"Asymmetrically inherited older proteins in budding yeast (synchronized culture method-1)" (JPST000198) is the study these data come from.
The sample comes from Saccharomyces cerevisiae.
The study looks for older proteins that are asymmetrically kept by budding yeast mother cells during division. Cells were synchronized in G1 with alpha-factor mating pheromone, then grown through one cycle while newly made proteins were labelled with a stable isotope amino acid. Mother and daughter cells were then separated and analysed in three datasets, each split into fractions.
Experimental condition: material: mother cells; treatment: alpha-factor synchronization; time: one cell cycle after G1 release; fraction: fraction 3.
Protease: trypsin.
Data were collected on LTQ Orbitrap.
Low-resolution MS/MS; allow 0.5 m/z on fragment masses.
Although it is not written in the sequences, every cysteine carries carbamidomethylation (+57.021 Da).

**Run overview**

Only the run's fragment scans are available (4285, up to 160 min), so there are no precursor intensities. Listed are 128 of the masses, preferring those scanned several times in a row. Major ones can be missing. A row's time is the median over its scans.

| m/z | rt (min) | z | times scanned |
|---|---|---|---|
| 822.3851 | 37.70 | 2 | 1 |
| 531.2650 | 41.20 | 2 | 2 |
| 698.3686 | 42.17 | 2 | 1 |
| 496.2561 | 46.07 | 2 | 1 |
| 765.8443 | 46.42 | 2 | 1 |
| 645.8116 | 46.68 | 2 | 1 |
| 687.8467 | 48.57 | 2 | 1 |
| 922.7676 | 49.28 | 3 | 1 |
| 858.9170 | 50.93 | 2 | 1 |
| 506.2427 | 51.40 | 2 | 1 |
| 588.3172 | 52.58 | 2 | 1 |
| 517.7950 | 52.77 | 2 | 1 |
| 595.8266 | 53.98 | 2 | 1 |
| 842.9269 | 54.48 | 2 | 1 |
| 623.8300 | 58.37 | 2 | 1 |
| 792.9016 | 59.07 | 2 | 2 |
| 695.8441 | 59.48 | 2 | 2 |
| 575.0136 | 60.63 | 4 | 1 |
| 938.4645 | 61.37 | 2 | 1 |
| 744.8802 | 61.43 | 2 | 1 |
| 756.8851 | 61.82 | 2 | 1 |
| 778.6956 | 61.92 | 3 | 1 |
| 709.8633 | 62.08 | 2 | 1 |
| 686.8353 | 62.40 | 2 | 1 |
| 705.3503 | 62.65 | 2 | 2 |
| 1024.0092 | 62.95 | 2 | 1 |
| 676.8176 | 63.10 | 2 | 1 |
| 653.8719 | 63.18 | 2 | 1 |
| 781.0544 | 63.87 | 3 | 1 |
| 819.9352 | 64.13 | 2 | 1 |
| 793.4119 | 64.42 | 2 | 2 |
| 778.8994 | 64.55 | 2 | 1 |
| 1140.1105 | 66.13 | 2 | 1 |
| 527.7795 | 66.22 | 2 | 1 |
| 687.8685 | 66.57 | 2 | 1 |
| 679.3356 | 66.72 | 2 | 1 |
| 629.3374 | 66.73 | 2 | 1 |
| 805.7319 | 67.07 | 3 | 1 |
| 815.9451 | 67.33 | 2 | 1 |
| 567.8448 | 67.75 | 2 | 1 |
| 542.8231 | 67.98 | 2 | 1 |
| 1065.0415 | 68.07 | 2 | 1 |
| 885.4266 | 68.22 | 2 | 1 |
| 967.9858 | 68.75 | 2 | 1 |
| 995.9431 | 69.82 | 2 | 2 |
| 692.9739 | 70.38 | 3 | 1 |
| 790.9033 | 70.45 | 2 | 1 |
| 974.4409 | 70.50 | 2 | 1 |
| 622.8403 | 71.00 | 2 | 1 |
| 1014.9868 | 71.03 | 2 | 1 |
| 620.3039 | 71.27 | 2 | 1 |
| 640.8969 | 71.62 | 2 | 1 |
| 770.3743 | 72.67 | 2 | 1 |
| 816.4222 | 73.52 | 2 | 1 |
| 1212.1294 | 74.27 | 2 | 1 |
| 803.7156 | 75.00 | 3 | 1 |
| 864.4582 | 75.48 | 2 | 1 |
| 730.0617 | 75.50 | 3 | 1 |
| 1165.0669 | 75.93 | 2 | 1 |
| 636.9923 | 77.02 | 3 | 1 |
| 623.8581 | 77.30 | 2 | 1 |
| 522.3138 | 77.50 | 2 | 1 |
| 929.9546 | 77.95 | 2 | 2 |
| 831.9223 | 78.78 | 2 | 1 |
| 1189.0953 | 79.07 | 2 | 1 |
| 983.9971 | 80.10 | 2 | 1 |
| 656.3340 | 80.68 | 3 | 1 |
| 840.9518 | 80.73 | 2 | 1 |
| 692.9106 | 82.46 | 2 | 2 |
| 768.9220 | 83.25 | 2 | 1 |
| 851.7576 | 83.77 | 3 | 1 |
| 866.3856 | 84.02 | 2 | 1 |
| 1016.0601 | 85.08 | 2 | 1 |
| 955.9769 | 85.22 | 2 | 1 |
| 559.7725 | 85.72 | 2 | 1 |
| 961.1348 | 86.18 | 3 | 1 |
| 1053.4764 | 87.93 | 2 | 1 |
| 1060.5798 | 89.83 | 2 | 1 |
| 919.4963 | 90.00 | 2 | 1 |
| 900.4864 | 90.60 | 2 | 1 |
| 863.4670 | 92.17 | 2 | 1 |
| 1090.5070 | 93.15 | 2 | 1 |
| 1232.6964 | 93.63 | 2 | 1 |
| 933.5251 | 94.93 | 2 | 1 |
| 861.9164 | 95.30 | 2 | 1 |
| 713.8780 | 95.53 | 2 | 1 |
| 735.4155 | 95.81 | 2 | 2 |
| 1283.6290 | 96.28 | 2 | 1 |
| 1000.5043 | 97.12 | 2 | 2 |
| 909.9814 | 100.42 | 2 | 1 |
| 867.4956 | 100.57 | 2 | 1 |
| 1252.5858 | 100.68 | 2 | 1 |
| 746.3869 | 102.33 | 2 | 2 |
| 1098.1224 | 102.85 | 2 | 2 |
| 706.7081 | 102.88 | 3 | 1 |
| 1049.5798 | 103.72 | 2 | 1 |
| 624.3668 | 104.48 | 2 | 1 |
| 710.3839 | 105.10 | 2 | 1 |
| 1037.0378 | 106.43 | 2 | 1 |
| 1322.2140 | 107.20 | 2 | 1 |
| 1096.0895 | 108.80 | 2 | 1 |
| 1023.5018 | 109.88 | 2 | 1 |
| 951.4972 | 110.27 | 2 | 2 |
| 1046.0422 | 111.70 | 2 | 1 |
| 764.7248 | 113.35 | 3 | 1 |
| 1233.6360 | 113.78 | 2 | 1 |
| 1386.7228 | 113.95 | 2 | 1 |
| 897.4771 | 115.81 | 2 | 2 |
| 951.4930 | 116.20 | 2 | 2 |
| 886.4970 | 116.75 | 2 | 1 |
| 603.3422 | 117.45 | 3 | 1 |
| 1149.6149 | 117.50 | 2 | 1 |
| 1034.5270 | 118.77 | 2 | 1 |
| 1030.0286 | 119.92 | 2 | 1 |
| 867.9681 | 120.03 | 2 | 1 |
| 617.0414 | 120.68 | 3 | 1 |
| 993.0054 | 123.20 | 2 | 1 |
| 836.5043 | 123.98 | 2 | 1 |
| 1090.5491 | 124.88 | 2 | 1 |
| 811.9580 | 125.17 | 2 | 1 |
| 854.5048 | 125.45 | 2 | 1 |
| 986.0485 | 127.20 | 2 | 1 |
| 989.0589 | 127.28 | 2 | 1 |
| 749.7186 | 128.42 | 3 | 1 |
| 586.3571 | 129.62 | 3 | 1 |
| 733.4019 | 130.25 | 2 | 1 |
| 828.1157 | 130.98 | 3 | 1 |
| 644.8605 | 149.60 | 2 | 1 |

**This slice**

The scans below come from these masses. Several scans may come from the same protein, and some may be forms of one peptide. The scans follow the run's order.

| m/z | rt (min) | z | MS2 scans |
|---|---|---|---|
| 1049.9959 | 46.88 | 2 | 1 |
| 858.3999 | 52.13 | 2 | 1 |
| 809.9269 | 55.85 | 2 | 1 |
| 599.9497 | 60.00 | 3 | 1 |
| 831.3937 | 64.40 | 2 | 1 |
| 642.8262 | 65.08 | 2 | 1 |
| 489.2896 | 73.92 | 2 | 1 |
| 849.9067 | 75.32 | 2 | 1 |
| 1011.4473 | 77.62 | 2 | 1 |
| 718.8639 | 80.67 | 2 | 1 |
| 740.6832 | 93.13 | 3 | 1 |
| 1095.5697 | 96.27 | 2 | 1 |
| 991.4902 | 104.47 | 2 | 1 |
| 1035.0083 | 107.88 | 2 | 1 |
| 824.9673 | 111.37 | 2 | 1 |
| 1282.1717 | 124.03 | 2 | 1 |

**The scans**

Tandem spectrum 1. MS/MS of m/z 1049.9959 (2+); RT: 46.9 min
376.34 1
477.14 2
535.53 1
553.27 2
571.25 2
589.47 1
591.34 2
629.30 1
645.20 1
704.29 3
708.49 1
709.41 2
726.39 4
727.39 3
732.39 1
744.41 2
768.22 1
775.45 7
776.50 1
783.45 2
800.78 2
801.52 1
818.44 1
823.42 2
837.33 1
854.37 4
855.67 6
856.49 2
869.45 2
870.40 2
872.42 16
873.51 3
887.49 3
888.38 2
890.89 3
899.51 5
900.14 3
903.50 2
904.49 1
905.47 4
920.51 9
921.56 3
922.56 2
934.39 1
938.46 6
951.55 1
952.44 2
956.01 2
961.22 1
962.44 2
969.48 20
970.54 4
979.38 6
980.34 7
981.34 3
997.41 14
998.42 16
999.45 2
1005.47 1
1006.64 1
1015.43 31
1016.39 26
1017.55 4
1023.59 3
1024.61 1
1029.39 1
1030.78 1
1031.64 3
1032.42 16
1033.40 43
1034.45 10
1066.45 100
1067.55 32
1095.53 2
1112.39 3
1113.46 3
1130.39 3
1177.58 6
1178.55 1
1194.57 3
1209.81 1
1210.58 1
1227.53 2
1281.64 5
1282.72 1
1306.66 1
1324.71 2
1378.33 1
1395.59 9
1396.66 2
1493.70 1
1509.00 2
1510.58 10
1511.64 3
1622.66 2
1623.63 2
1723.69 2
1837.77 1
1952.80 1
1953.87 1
Best candidate: STISSIDNSQPPPPSNTNDK
Certainty: almost certain
Source protein: Mitochondrial inner membrane i-AAA protease supercomplex subunit YME1 (YME1, P32795)
Peak assignments:
y(4): 477.14
y(5) +N: 591.34
y(7) +PS: 775.45
y(8) +P: 872.42
y(9) +P: 969.48
y(10) +P: 1066.45
y(11) +Q: 1194.57
y(12) +S: 1281.64
y(13) +N: 1395.59
y(14) +D: 1510.58
y(17)²⁺ +SSI: 899.51
b(7): 704.29
b(9) +NS: 905.47
b(10) +Q: 1033.40
b(11) +P: 1130.39
b(12) +P: 1227.53
b(16): 1622.66
y(8)-H2O: 854.37
y(9)-NH3: 952.44
y(11)-NH3: 1177.58
y(19)-H2O²⁺: 997.41
b(9)-H2O: 887.49
b(10)-H2O: 1015.43
b(11)-H2O: 1112.39
y(7) 13C: 776.50
y(8) 13C: 873.51
y(9) 13C: 970.54
b(10) 13C: 1034.45
y(10) 13C: 1067.55
y(11)-NH3 13C: 1178.55
y(12) 13C: 1282.72
y(13) 13C: 1396.66
y(14) 13C: 1511.64
b(16) 13C: 1623.63

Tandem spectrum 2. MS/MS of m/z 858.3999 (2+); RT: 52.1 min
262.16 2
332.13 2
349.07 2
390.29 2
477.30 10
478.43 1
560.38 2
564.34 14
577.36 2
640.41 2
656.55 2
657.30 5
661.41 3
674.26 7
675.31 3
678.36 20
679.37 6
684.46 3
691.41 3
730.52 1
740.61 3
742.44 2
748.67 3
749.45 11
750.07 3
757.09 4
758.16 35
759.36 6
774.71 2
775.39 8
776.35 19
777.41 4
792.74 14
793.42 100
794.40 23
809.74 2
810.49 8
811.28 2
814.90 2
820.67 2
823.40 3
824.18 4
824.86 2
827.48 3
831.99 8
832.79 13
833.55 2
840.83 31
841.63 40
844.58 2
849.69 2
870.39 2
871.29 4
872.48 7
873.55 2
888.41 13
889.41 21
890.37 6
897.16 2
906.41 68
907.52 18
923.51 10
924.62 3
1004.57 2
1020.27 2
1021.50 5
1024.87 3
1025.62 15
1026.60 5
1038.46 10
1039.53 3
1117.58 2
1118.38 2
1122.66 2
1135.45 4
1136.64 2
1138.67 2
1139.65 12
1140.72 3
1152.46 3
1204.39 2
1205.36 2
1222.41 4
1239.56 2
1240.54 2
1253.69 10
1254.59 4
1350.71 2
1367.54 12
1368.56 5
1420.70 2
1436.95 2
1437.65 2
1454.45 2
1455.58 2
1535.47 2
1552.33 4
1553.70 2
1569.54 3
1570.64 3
Best candidate: SNFNNNLIDNSSQDK(+6)
Certainty: more likely than not
Source protein: Actin cytoskeleton-regulatory complex protein PAN1 (PAN1, P32521), if the peptide is right
Peak assignments:
y(9): 1025.62
y(10) +N: 1139.65
y(11) +N: 1253.69
y(12) +N: 1367.54
y(13)²⁺ +F: 758.16
b(3) +SNF: 349.07
b(5) +NN: 577.36
b(6) +N: 691.41
b(6)-NH3: 674.26
a(7): 776.35
b(6)-NH3 13C: 675.31
y(9) 13C: 1026.60
y(10) 13C: 1140.72
y(11) 13C: 1254.59
y(12) 13C: 1368.56

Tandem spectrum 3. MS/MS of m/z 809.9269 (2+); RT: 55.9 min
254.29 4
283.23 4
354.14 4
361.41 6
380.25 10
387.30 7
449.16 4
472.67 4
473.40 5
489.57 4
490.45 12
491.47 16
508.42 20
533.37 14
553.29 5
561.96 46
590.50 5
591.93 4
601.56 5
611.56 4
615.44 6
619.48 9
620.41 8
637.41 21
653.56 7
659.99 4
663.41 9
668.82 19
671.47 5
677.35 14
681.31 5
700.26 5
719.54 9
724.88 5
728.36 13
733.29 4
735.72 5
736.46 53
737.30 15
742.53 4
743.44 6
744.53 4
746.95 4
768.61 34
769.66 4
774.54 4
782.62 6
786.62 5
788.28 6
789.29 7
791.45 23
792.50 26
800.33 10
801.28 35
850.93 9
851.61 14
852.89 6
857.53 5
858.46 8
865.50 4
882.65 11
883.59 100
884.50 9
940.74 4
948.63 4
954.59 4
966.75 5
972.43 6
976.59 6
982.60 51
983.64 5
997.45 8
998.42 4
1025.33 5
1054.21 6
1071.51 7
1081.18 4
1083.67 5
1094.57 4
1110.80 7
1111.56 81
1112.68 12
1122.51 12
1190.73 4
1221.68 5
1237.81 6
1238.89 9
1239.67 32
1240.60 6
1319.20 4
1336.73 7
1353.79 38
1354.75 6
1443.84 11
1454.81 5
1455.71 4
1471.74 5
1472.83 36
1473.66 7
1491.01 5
Best candidate: YLVDR(+6)DDVEQNLK(+6)
Certainty: almost certain
Source protein: Inositol phosphorylceramide synthase regulatory subunit KEI1 (KEI1, Q06346)
Peak assignments:
y(3) +NLK(+6): 380.25
y(4) +Q: 508.42
y(5) +E: 637.41
y(6) +V: 736.46
y(7) +D: 851.61
y(12)²⁺: 728.36
b(5): 653.56
b(6) +D: 768.61
b(7) +D: 883.59
b(8) +V: 982.60
b(9) +E: 1111.56
b(10) +Q: 1239.67
b(11) +N: 1353.79
b(11)²⁺: 677.35
y(4)-H2O: 490.45
y(5)-H2O: 619.48
y(8)-H2O: 948.63
y(9)-H2O: 1110.80
b(4)-H2O: 473.40
b(7)-H2O: 865.50
b(9)-NH3: 1094.57
b(10)-H2O: 1221.68
b(11)-NH3: 1336.73
a(9): 1083.67
b(4) or y(4)-NH3: 491.47
y(6)-NH3 or y(12)-H2O²⁺: 719.54
prec-H2O²⁺: 801.28
y(6) 13C: 737.30
b(6) 13C: 769.66
b(7) 13C: 884.50
b(8) 13C: 983.64
b(9) 13C: 1112.68
b(10) 13C: 1240.60
b(11) 13C: 1354.75

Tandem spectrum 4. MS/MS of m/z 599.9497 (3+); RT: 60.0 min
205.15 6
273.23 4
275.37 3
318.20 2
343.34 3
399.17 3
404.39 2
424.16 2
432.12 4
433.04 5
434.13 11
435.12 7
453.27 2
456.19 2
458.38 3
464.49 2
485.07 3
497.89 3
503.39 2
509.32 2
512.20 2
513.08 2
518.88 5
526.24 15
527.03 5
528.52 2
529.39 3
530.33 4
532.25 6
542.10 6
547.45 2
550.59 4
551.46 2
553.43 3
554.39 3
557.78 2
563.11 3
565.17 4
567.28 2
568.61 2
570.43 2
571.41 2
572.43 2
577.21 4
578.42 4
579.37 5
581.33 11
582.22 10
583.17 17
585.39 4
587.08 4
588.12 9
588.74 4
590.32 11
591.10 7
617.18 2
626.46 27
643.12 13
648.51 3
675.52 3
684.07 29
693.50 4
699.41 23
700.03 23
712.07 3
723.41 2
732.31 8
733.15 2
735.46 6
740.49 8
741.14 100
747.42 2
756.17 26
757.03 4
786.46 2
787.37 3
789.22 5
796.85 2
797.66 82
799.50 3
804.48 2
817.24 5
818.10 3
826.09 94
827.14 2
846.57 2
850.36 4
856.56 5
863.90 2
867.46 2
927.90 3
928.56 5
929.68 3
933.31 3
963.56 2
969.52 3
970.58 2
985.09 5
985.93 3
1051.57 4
Best candidate: FGLNDSLGMQSEDEKK
Certainty: almost certain
Source protein: AP-2 complex subunit mu (APM4, Q99186)
Peak assignments:
y(6): 735.46
y(9) +GMQ: 1051.57
y(9)²⁺: 526.24
y(10)²⁺ +L: 583.17
y(11)²⁺ +S: 626.46
y(12)²⁺ +D: 684.07
y(13)²⁺ +N: 741.14
y(14)²⁺ +L: 797.66
y(15)²⁺ +G: 826.09
b(2) +FG: 205.15
b(3) +L: 318.20
b(7): 747.42
b(8) +G: 804.48

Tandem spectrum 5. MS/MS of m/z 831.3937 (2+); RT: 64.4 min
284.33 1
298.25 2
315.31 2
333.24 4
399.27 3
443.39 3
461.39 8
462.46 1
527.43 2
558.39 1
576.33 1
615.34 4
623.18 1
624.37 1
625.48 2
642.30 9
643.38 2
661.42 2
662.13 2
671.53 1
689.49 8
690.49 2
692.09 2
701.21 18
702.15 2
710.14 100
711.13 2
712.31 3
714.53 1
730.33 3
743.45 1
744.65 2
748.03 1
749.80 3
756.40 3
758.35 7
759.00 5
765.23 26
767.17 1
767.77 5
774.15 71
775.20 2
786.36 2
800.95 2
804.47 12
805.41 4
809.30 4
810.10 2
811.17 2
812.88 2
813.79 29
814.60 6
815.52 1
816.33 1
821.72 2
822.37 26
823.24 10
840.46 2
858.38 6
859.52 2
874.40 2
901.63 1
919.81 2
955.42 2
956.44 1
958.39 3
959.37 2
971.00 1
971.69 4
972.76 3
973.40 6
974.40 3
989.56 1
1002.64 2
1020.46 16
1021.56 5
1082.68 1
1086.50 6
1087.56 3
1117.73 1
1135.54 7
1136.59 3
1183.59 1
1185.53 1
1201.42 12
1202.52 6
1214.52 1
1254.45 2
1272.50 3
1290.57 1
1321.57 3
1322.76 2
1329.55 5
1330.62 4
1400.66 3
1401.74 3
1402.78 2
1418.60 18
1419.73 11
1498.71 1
Best candidate: DKPWDTDDIDKWK
Certainty: almost certain
Source protein: KRR1 small subunit processome component (KRR1, P25586)
Peak assignments:
y(2) +WK: 333.24
y(3) +K: 461.39
y(4) +D: 576.33
y(5) +I: 689.49
y(6) +D: 804.47
y(8) +TD: 1020.46
y(9) +D: 1135.54
y(10) +W: 1321.57
y(10)²⁺: 661.42
y(11) +P: 1418.60
y(11)²⁺: 710.14
y(12)²⁺ +K: 774.15
b(5): 642.30
b(7) +TD: 858.38
b(8) +D: 973.40
b(9) +I: 1086.50
b(10) +D: 1201.42
b(11) +K: 1329.55
y(6)-H2O: 786.36
y(11)-H2O: 1400.66
prec-H2O²⁺: 822.37
y(3) 13C: 462.46
b(5) 13C: 643.38
y(5) 13C: 690.49
y(6) 13C: 805.41
b(7) 13C: 859.52
b(8) 13C: 974.40
y(8) 13C: 1021.56
b(9) 13C: 1087.56
y(9) 13C: 1136.59
b(10) 13C: 1202.52
y(10) 13C: 1322.76
b(11) 13C: 1330.62
y(11)-H2O 13C: 1401.74
y(11) 13C: 1419.73

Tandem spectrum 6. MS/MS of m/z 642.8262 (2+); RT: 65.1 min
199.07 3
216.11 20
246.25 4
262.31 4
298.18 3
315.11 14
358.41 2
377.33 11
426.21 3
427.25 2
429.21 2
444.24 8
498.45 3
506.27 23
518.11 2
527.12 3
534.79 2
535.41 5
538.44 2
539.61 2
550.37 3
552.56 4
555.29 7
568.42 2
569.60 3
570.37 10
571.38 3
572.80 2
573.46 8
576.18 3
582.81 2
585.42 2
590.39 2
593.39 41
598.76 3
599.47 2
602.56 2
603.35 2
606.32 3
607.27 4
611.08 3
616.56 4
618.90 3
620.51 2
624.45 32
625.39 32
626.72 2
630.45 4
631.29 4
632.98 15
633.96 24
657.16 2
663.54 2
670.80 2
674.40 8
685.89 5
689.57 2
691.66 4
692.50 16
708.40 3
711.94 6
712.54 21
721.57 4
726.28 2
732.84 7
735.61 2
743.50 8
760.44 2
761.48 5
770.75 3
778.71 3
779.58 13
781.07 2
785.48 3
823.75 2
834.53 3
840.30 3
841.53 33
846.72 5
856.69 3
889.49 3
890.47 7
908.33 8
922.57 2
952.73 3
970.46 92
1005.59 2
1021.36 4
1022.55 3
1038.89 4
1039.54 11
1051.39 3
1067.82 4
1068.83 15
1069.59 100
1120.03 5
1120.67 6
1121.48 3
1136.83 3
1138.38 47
Best candidate: SQVEELSEMVK(+6)
Certainty: almost certain
Source protein: Heat shock protein 70 homolog LHS1 (LHS1, P36016)
Peak assignments:
y(6): 712.54
y(7) +E: 841.53
y(8) +E: 970.46
y(9) +V: 1069.59
b(2) +SQ: 216.11
b(3) +V: 315.11
b(4) +E: 444.24
b(2)-NH3: 199.07
b(3)-NH3: 298.18
b(4)-H2O: 426.21
b(5)-H2O: 555.29
prec-H2O²⁺: 633.96

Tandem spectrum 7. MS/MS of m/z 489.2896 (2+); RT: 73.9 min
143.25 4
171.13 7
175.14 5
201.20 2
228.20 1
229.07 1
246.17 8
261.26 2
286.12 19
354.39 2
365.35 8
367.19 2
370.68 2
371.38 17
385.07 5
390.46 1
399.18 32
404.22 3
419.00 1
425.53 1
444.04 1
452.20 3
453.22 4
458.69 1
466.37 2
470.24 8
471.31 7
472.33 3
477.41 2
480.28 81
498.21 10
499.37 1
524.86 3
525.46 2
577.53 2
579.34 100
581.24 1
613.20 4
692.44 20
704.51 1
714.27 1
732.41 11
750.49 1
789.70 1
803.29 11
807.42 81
Best candidate: GIDIVDLAR(+6)
Certainty: almost certain
Source protein: Large subunit GTPase 1 (LSG1, P53145)
Peak assignments:
y(3) +LAR(+6): 365.35
y(5) +VD: 579.34
y(6) +I: 692.44
y(7) +D: 807.42
y(7)²⁺: 404.22
b(2) +GI: 171.13
b(3) +D: 286.12
b(4) +I: 399.18
b(5) +V: 498.21
b(6) +D: 613.20
a(2): 143.25
a(5): 470.24
b(5) 13C: 499.37

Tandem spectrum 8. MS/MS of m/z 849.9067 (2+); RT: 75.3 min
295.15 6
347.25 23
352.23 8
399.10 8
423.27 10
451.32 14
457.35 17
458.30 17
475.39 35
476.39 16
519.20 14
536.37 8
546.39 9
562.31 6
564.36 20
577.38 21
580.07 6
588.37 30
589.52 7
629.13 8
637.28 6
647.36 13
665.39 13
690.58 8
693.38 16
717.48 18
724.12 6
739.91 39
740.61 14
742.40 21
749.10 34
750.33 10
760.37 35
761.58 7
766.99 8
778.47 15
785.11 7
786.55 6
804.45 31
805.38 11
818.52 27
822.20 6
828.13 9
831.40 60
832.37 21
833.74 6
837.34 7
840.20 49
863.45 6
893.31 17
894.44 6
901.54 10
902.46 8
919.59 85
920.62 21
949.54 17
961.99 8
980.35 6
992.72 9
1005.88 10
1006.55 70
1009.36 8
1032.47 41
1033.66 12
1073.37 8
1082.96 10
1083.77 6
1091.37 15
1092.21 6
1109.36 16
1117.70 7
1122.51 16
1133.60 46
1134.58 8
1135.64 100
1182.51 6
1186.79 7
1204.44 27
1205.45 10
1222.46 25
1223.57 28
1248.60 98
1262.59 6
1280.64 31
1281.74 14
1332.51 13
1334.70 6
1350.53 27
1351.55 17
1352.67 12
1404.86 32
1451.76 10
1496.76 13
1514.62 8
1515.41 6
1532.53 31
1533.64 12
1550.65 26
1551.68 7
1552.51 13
Best candidate: YMGVIEGMQITEAEK
Certainty: almost certain
Source protein: Broad-specificity phosphatase YOR283W (YOR283W, Q12040)
Peak assignments:
y(3) +AEK: 347.25
y(5) +TE: 577.38
y(6) +I: 690.58
y(7) +Q: 818.52
y(8) +M: 949.54
y(8)²⁺: 475.39
y(9) +G: 1006.55
y(10) +E: 1135.64
y(11) +I: 1248.60
y(13) +GV: 1404.86
b(2) +YM: 295.15
b(3) +G: 352.23
b(4) +V: 451.32
b(5) +I: 564.36
b(6) +E: 693.38
b(9) +GMQ: 1009.36
b(10) +I: 1122.51
b(11) +T: 1223.57
y(10)-H2O: 1117.70
b(5)-H2O: 546.39
b(8)-H2O: 863.45
b(12)-H2O: 1334.70
a(4): 423.27
a(5): 536.37
a(6): 665.39

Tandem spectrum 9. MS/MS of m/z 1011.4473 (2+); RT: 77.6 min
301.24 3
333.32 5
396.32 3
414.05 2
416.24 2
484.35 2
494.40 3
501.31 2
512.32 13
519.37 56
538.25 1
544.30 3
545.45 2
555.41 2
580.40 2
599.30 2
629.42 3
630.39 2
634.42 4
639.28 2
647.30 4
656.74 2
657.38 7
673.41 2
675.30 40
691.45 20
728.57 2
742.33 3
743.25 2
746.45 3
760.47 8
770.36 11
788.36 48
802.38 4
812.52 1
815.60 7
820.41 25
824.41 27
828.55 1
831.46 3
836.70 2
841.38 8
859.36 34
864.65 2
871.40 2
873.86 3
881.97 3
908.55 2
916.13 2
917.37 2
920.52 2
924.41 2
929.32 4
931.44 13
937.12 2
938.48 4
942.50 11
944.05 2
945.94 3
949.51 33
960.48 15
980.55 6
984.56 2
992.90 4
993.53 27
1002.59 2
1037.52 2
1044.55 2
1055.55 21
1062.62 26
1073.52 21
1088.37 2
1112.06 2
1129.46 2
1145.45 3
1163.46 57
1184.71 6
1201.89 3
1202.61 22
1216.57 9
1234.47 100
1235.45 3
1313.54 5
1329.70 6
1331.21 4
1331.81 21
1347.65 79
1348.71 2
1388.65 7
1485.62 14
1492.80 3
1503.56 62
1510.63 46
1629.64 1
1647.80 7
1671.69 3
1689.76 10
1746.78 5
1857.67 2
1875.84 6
Best candidate: MGADHYIATLEEGDWGEK
Certainty: almost certain
Source protein: NADP-dependent alcohol dehydrogenase 6 (ADH6, Q04894)
Peak assignments:
y(3) +GEK: 333.32
y(4) +W: 519.37
y(5) +D: 634.42
y(6) +G: 691.45
y(7) +E: 820.41
y(8) +E: 949.51
y(9) +L: 1062.62
y(10) +T: 1163.46
y(11) +A: 1234.47
y(12) +I: 1347.65
y(13) +Y: 1510.63
y(14) +H: 1647.80
y(14)²⁺: 824.41
y(15)²⁺ +D: 881.97
y(17)²⁺ +GA: 945.94
b(5): 512.32
b(6) +Y: 675.30
b(7) +I: 788.36
b(8) +A: 859.36
b(9) +T: 960.48
b(10) +L: 1073.52
b(11) +E: 1202.61
b(12) +E: 1331.81
b(13) +G: 1388.65
b(14) +D: 1503.56
b(15) +W: 1689.76
b(16) +G: 1746.78
b(17) +E: 1875.84
y(7)-H2O: 802.38
y(8)-H2O: 931.44
y(9)-H2O: 1044.55
y(10)-H2O: 1145.45
y(11)-H2O: 1216.57
y(12)-H2O: 1329.70
y(13)-H2O: 1492.80
b(5)-H2O: 494.40
b(6)-H2O: 657.38
b(7)-H2O: 770.36
b(8)-H2O: 841.38
b(9)-H2O: 942.50
b(10)-H2O: 1055.55
b(11)-H2O: 1184.71
b(12)-H2O: 1313.54
b(14)-H2O: 1485.62
b(15)-H2O: 1671.69
a(6): 647.30
a(7): 760.47
a(8): 831.46
prec-H2O²⁺: 1002.59
y(11) 13C: 1235.45
y(12) 13C: 1348.71

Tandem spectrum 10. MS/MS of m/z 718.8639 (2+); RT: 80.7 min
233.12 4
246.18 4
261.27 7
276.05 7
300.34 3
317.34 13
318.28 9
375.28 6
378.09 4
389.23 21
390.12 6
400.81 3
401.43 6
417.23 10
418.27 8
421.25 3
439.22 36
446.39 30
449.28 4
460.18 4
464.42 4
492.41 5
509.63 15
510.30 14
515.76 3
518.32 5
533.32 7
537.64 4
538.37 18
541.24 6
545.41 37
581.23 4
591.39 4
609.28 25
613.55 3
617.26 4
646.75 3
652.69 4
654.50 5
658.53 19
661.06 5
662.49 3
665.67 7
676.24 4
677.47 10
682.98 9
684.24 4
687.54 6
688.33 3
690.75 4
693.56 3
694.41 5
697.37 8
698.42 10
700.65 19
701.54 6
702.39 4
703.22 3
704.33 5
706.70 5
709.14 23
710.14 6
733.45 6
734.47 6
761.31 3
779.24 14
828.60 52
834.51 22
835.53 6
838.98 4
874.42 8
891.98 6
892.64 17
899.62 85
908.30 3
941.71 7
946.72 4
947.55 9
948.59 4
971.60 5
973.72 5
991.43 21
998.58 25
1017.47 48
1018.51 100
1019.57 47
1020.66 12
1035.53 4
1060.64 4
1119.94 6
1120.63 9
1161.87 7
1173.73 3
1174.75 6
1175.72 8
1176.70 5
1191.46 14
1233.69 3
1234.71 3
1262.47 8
Best candidate: CDYVALGLVEAAR
Certainty: almost certain
Source protein: Succinate--CoA ligase [ADP-forming] subunit beta, mitochondrial (LSC2, P53312)
Peak assignments:
y(2) +AR: 246.18
y(3) +A: 317.34
y(4) +E: 446.39
y(5) +V: 545.41
y(6) +L: 658.53
y(8) +LG: 828.60
y(9) +A: 899.62
y(10) +V: 998.58
y(11) +Y: 1161.87
b(2) +CD: 276.05
b(3) +Y: 439.22
b(4) +V: 538.37
b(5) +A: 609.28
b(7) +LG: 779.24
b(8) +L: 892.64
b(9) +V: 991.43
b(10) +E: 1120.63
b(11) +A: 1191.46
b(12) +A: 1262.47
y(3)-NH3: 300.34
y(7)-NH3: 698.42
b(3)-H2O: 421.25
b(5)-H2O: 591.39
b(6)-H2O: 704.33
b(8)-H2O: 874.42
b(9)-H2O: 973.72
b(11)-H2O: 1173.73
a(4): 510.30

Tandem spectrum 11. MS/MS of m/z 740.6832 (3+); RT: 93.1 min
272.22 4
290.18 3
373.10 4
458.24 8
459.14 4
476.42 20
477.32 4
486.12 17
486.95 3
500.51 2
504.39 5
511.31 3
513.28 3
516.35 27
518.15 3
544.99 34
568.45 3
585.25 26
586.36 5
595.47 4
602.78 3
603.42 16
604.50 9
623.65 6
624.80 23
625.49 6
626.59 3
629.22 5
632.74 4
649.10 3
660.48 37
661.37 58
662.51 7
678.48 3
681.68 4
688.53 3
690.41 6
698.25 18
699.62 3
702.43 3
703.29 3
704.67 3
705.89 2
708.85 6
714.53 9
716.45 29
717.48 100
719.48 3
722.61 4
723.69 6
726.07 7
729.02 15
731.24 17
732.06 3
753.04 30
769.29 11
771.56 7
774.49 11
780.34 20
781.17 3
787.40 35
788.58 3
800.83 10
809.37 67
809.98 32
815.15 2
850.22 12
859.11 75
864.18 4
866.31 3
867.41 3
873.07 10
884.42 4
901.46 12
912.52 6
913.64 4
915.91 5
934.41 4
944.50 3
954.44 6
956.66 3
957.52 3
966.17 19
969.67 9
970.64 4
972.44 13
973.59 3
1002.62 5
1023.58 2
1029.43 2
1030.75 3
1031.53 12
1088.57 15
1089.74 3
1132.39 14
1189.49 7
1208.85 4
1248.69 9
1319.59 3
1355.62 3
Best candidate: EFGGIVLANACGPCIGQWDR
Certainty: almost certain
Source protein: Aconitate hydratase, mitochondrial (ACO1, P19414)
Peak assignments:
y(2) +DR: 290.18
y(3) +W: 476.42
y(5) +GQ: 661.37
y(6) +I: 774.49
y(7) +C: 934.41
y(8) +P: 1031.53
y(8)²⁺: 516.35
y(9) +G: 1088.57
y(9)²⁺: 544.99
y(10) +C: 1248.69
y(10)²⁺: 624.80
y(11) +A: 1319.59
y(11)²⁺: 660.48
y(12)²⁺ +N: 717.48
y(13)²⁺ +A: 753.04
y(15)²⁺ +VL: 859.11
b(5): 504.39
b(6) +V: 603.42
b(7) +L: 716.45
b(8) +A: 787.40
b(9) +N: 901.46
b(11) +AC: 1132.39
b(12) +G: 1189.49
b(15)²⁺ +PCI: 780.34
b(17)²⁺ +GQ: 873.07
b(18)²⁺ +W: 966.17
y(2)-H2O: 272.22
y(3)-H2O: 458.24
y(15)-H2O²⁺: 850.22
b(6)-H2O: 585.25
y(14)²⁺ or b(16)²⁺: 809.37
b(10) or y(18)²⁺: 972.44
y(3) 13C: 477.32
y(5) 13C: 662.51
b(8) 13C: 788.58
y(9) 13C: 1089.74

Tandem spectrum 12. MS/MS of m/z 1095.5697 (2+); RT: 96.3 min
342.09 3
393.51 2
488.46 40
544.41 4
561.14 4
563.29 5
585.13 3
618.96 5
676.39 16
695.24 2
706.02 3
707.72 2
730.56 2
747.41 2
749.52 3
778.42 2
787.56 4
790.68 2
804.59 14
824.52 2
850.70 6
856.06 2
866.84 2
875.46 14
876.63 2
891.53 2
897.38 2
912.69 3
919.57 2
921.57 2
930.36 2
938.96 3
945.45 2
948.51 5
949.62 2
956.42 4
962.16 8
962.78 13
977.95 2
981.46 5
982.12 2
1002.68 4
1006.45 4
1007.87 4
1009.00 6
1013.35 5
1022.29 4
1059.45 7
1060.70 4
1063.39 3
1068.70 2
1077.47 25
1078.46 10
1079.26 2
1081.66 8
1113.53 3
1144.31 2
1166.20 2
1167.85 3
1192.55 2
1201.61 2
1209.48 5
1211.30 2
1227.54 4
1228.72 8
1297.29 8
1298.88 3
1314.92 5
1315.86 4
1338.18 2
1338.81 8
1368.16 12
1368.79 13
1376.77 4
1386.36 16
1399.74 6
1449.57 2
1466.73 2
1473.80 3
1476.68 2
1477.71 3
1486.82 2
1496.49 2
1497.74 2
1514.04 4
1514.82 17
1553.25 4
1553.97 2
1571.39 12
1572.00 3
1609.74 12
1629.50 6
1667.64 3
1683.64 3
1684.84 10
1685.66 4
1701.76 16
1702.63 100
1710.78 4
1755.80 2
Best candidate: no confident match

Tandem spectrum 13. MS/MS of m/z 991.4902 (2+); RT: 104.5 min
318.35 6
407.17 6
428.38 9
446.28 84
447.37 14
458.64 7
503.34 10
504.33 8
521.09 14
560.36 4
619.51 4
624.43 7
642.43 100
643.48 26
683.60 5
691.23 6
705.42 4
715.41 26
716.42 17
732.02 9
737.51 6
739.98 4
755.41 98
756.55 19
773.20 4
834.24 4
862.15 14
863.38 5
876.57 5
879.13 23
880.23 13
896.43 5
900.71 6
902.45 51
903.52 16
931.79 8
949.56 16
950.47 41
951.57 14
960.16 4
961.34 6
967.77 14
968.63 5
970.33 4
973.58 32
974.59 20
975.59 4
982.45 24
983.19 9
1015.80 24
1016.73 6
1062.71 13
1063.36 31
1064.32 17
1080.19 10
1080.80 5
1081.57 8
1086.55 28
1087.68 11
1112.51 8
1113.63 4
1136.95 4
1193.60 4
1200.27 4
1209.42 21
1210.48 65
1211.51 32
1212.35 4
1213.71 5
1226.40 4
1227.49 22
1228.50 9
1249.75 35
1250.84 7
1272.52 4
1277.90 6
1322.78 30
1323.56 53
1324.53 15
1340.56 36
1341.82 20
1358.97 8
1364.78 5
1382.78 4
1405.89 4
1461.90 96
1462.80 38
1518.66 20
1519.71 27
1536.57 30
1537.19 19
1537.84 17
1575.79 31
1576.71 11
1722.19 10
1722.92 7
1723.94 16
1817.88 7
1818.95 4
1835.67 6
Best candidate: QMFNPDYALFLPVPSDK
Certainty: almost certain
Source protein: E3 ubiquitin-protein ligase TOM1 (TOM1, Q03280)
Peak assignments:
y(4): 446.28
y(6) +PV: 642.43
y(7) +L: 755.41
y(8) +F: 902.45
y(9) +L: 1015.80
y(10) +A: 1086.55
y(11) +Y: 1249.75
y(12) +D: 1364.78
y(13) +P: 1461.90
y(14) +N: 1575.79
y(15) +F: 1722.92
y(15)²⁺: 862.15
b(3) +QMF: 407.17
b(4) +N: 521.09
b(7) +PDY: 896.43
b(10) +ALF: 1227.49
b(11) +L: 1340.56
b(13) +PV: 1536.57
y(6)-H2O: 624.43
y(7)-H2O: 737.51
b(4)-H2O: 503.34
b(6)-H2O: 715.41
b(7)-NH3: 879.13
b(9)-NH3: 1063.36
b(10)-H2O: 1209.42
b(10)-NH3: 1210.48
b(11)-NH3: 1323.56
b(13)-H2O: 1518.66
b(13)-NH3: 1519.71
b(16)-H2O: 1817.88
a(6): 705.42
prec-H2O²⁺: 982.45
y(4) 13C: 447.37
y(6) 13C: 643.48
y(7) 13C: 756.55
b(7)-NH3 13C: 880.23
y(8) 13C: 903.52
y(9) 13C: 1016.73
b(9)-NH3 13C: 1064.32
y(10) 13C: 1087.68
b(10)-NH3 13C: 1211.51
b(10) 13C: 1228.50
y(11) 13C: 1250.84
b(11)-NH3 13C: 1324.53
y(13) 13C: 1462.80
y(14) 13C: 1576.71

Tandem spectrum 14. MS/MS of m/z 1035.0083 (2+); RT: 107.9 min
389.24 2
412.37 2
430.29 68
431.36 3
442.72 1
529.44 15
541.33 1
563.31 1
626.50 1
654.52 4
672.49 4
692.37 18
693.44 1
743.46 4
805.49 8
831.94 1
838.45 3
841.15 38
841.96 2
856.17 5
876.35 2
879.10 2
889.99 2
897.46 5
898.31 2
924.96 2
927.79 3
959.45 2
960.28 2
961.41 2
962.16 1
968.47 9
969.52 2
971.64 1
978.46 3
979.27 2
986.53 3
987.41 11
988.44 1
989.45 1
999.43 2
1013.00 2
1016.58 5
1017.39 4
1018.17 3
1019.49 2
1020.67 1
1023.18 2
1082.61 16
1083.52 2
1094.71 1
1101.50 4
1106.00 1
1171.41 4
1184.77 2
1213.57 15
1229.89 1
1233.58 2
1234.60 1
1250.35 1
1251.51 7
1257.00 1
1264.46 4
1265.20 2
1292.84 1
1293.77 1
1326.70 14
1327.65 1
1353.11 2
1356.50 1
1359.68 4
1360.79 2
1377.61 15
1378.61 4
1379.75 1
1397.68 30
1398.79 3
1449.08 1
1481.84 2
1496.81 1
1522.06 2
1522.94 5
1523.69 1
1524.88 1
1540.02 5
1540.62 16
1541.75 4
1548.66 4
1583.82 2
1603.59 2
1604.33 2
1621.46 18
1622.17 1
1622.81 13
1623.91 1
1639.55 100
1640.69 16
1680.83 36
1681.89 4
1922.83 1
Best candidate: DCIPSVALMNYIYVPGEK
Certainty: almost certain
Source protein: Pyridoxamine 5'-phosphate oxidase homolog (YPR172W, Q06608)
Peak assignments:
y(4): 430.29
y(5) +V: 529.44
y(6) +Y: 692.37
y(7) +I: 805.49
y(8) +Y: 968.47
y(9) +N: 1082.61
y(10) +M: 1213.57
y(11) +L: 1326.70
y(12) +A: 1397.68
y(14) +SV: 1583.82
y(15) +P: 1680.83
y(15)²⁺: 841.15
y(16)²⁺ +I: 897.46
b(3) +DCI: 389.24
b(6) +PSV: 672.49
b(7) +A: 743.46
b(9) +LM: 987.41
b(10) +N: 1101.50
b(11) +Y: 1264.46
b(12) +I: 1377.61
b(13) +Y: 1540.62
b(14) +V: 1639.55
b(8)-H2O: 838.45
b(12)-H2O: 1359.68
b(14)-NH3: 1622.81
a(9): 959.45
y(4) 13C: 431.36
y(6) 13C: 693.44
b(9) 13C: 988.44
y(11) 13C: 1327.65
b(12)-H2O 13C: 1360.79
b(12) 13C: 1378.61
y(12) 13C: 1398.79
b(13) 13C: 1541.75
b(14)-NH3 13C: 1623.91
b(14) 13C: 1640.69
y(15) 13C: 1681.89

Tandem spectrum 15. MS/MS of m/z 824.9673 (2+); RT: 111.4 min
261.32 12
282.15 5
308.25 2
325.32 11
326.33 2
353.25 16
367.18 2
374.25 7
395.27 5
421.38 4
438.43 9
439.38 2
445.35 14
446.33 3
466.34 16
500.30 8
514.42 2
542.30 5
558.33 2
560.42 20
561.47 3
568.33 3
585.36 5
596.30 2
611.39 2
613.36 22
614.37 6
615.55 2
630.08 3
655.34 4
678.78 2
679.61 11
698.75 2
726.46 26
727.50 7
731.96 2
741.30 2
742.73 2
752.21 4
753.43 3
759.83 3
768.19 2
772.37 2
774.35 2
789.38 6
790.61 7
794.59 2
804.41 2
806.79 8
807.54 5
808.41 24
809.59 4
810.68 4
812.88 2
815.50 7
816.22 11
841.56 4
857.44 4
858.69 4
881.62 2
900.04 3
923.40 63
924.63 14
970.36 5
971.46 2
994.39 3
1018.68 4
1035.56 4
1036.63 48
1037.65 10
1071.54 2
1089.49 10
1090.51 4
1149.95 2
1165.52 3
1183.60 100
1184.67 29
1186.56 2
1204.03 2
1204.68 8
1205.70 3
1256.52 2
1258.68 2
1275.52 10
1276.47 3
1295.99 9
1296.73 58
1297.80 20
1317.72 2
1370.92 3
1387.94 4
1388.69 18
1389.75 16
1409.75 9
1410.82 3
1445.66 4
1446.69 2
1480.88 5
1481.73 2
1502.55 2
Best candidate: APAIIFIDELDAIGGK(+6)
Certainty: almost certain
Source protein: Mitochondrial inner membrane i-AAA protease supercomplex subunit YME1 (YME1, P32795)
Peak assignments:
y(7): 679.61
y(8) +E: 808.41
y(9) +D: 923.40
y(10) +I: 1036.63
y(11) +F: 1183.60
y(12) +I: 1296.73
y(13) +I: 1409.75
y(14) +A: 1480.88
b(4): 353.25
b(5) +I: 466.34
b(6) +F: 613.36
b(7) +I: 726.46
b(8) +D: 841.56
a(4): 325.32
a(5): 438.43
a(6): 585.36
prec-H2O²⁺: 816.22
b(6) 13C: 614.37
b(7) 13C: 727.50
y(8) 13C: 809.59
y(10) 13C: 1037.65
y(11) 13C: 1184.67
y(12) 13C: 1297.80
y(13) 13C: 1410.82
y(14) 13C: 1481.73

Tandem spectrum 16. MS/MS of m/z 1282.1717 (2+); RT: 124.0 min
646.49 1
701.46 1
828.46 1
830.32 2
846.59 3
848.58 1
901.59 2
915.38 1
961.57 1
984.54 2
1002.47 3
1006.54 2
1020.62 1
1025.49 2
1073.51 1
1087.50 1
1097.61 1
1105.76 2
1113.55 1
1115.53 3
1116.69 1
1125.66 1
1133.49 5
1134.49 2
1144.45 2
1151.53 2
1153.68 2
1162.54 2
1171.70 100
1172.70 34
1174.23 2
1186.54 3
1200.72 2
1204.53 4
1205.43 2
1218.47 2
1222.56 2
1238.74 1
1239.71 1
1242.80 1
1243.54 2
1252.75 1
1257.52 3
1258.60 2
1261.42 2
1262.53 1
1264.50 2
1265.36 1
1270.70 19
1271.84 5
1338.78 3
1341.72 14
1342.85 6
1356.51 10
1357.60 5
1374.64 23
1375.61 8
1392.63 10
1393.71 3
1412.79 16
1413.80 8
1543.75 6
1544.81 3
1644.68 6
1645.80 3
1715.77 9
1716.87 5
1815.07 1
Best candidate: LSSSLCTVATMAAVPLDSLSADILK
Certainty: highly likely
Source protein: Pro-apoptotic serine protease NMA111 (NMA111, P53920)
Peak assignments:
y(8): 846.59
y(11) +PLD: 1171.70
y(12) +V: 1270.70
y(13) +A: 1341.72
y(14) +A: 1412.79
y(15) +M: 1543.75
y(16) +T: 1644.68
y(17) +A: 1715.77
b(11): 1151.53
b(12) +A: 1222.56
b(14) +AV: 1392.63
b(10)-H2O: 1002.47
b(11)-H2O: 1133.49
b(12)-H2O: 1204.53
b(14)-H2O: 1374.64
b(11)-H2O 13C: 1134.49
y(11) 13C: 1172.70
b(12)-H2O 13C: 1205.43
y(12) 13C: 1271.84
y(13) 13C: 1342.85
b(14)-H2O 13C: 1375.61
b(14) 13C: 1393.71
y(14) 13C: 1413.80
y(15) 13C: 1544.81
y(16) 13C: 1645.80
y(17) 13C: 1716.87

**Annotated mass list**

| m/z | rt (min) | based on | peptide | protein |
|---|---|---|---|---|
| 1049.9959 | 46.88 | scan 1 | STISSIDNSQPPPPSNTNDK | YME1 |
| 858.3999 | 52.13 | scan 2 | SNFNNNLIDNSSQDK(+6) (uncertain) | PAN1, if the peptide is right |
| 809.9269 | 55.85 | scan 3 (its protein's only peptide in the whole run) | YLVDR(+6)DDVEQNLK(+6) | KEI1 (rests on one peptide) |
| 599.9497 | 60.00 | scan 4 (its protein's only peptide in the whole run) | FGLNDSLGMQSEDEKK | APM4 (rests on one peptide) |
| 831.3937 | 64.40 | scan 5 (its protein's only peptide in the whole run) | DKPWDTDDIDKWK | KRR1 (rests on one peptide) |
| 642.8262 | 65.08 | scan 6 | SQVEELSEMVK(+6) | LHS1 |
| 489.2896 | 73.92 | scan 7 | GIDIVDLAR(+6) | LSG1 |
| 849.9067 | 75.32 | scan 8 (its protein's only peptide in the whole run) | YMGVIEGMQITEAEK | YOR283W (rests on one peptide) |
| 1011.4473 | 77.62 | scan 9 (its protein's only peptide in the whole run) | MGADHYIATLEEGDWGEK | ADH6 (rests on one peptide) |
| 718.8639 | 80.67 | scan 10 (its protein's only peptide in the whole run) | CDYVALGLVEAAR | LSC2 (rests on one peptide) |
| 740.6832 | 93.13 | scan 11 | EFGGIVLANACGPCIGQWDR | ACO1 |
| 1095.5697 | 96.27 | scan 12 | unlabelled | - |
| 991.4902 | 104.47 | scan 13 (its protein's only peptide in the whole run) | QMFNPDYALFLPVPSDK | TOM1 (rests on one peptide) |
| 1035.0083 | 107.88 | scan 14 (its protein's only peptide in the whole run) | DCIPSVALMNYIYVPGEK | YPR172W (rests on one peptide) |
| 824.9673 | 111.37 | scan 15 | APAIIFIDELDAIGGK(+6) | YME1 |
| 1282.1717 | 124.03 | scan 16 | LSSSLCTVATMAAVPLDSLSADILK | NMA111 |

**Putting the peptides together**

- Scans 1 and 15: 2 peptides of Mitochondrial inner membrane i-AAA protease supercomplex subunit YME1 (YME1, P32795). These scans cover residues 72-91 and 373-388 of its 747 residues.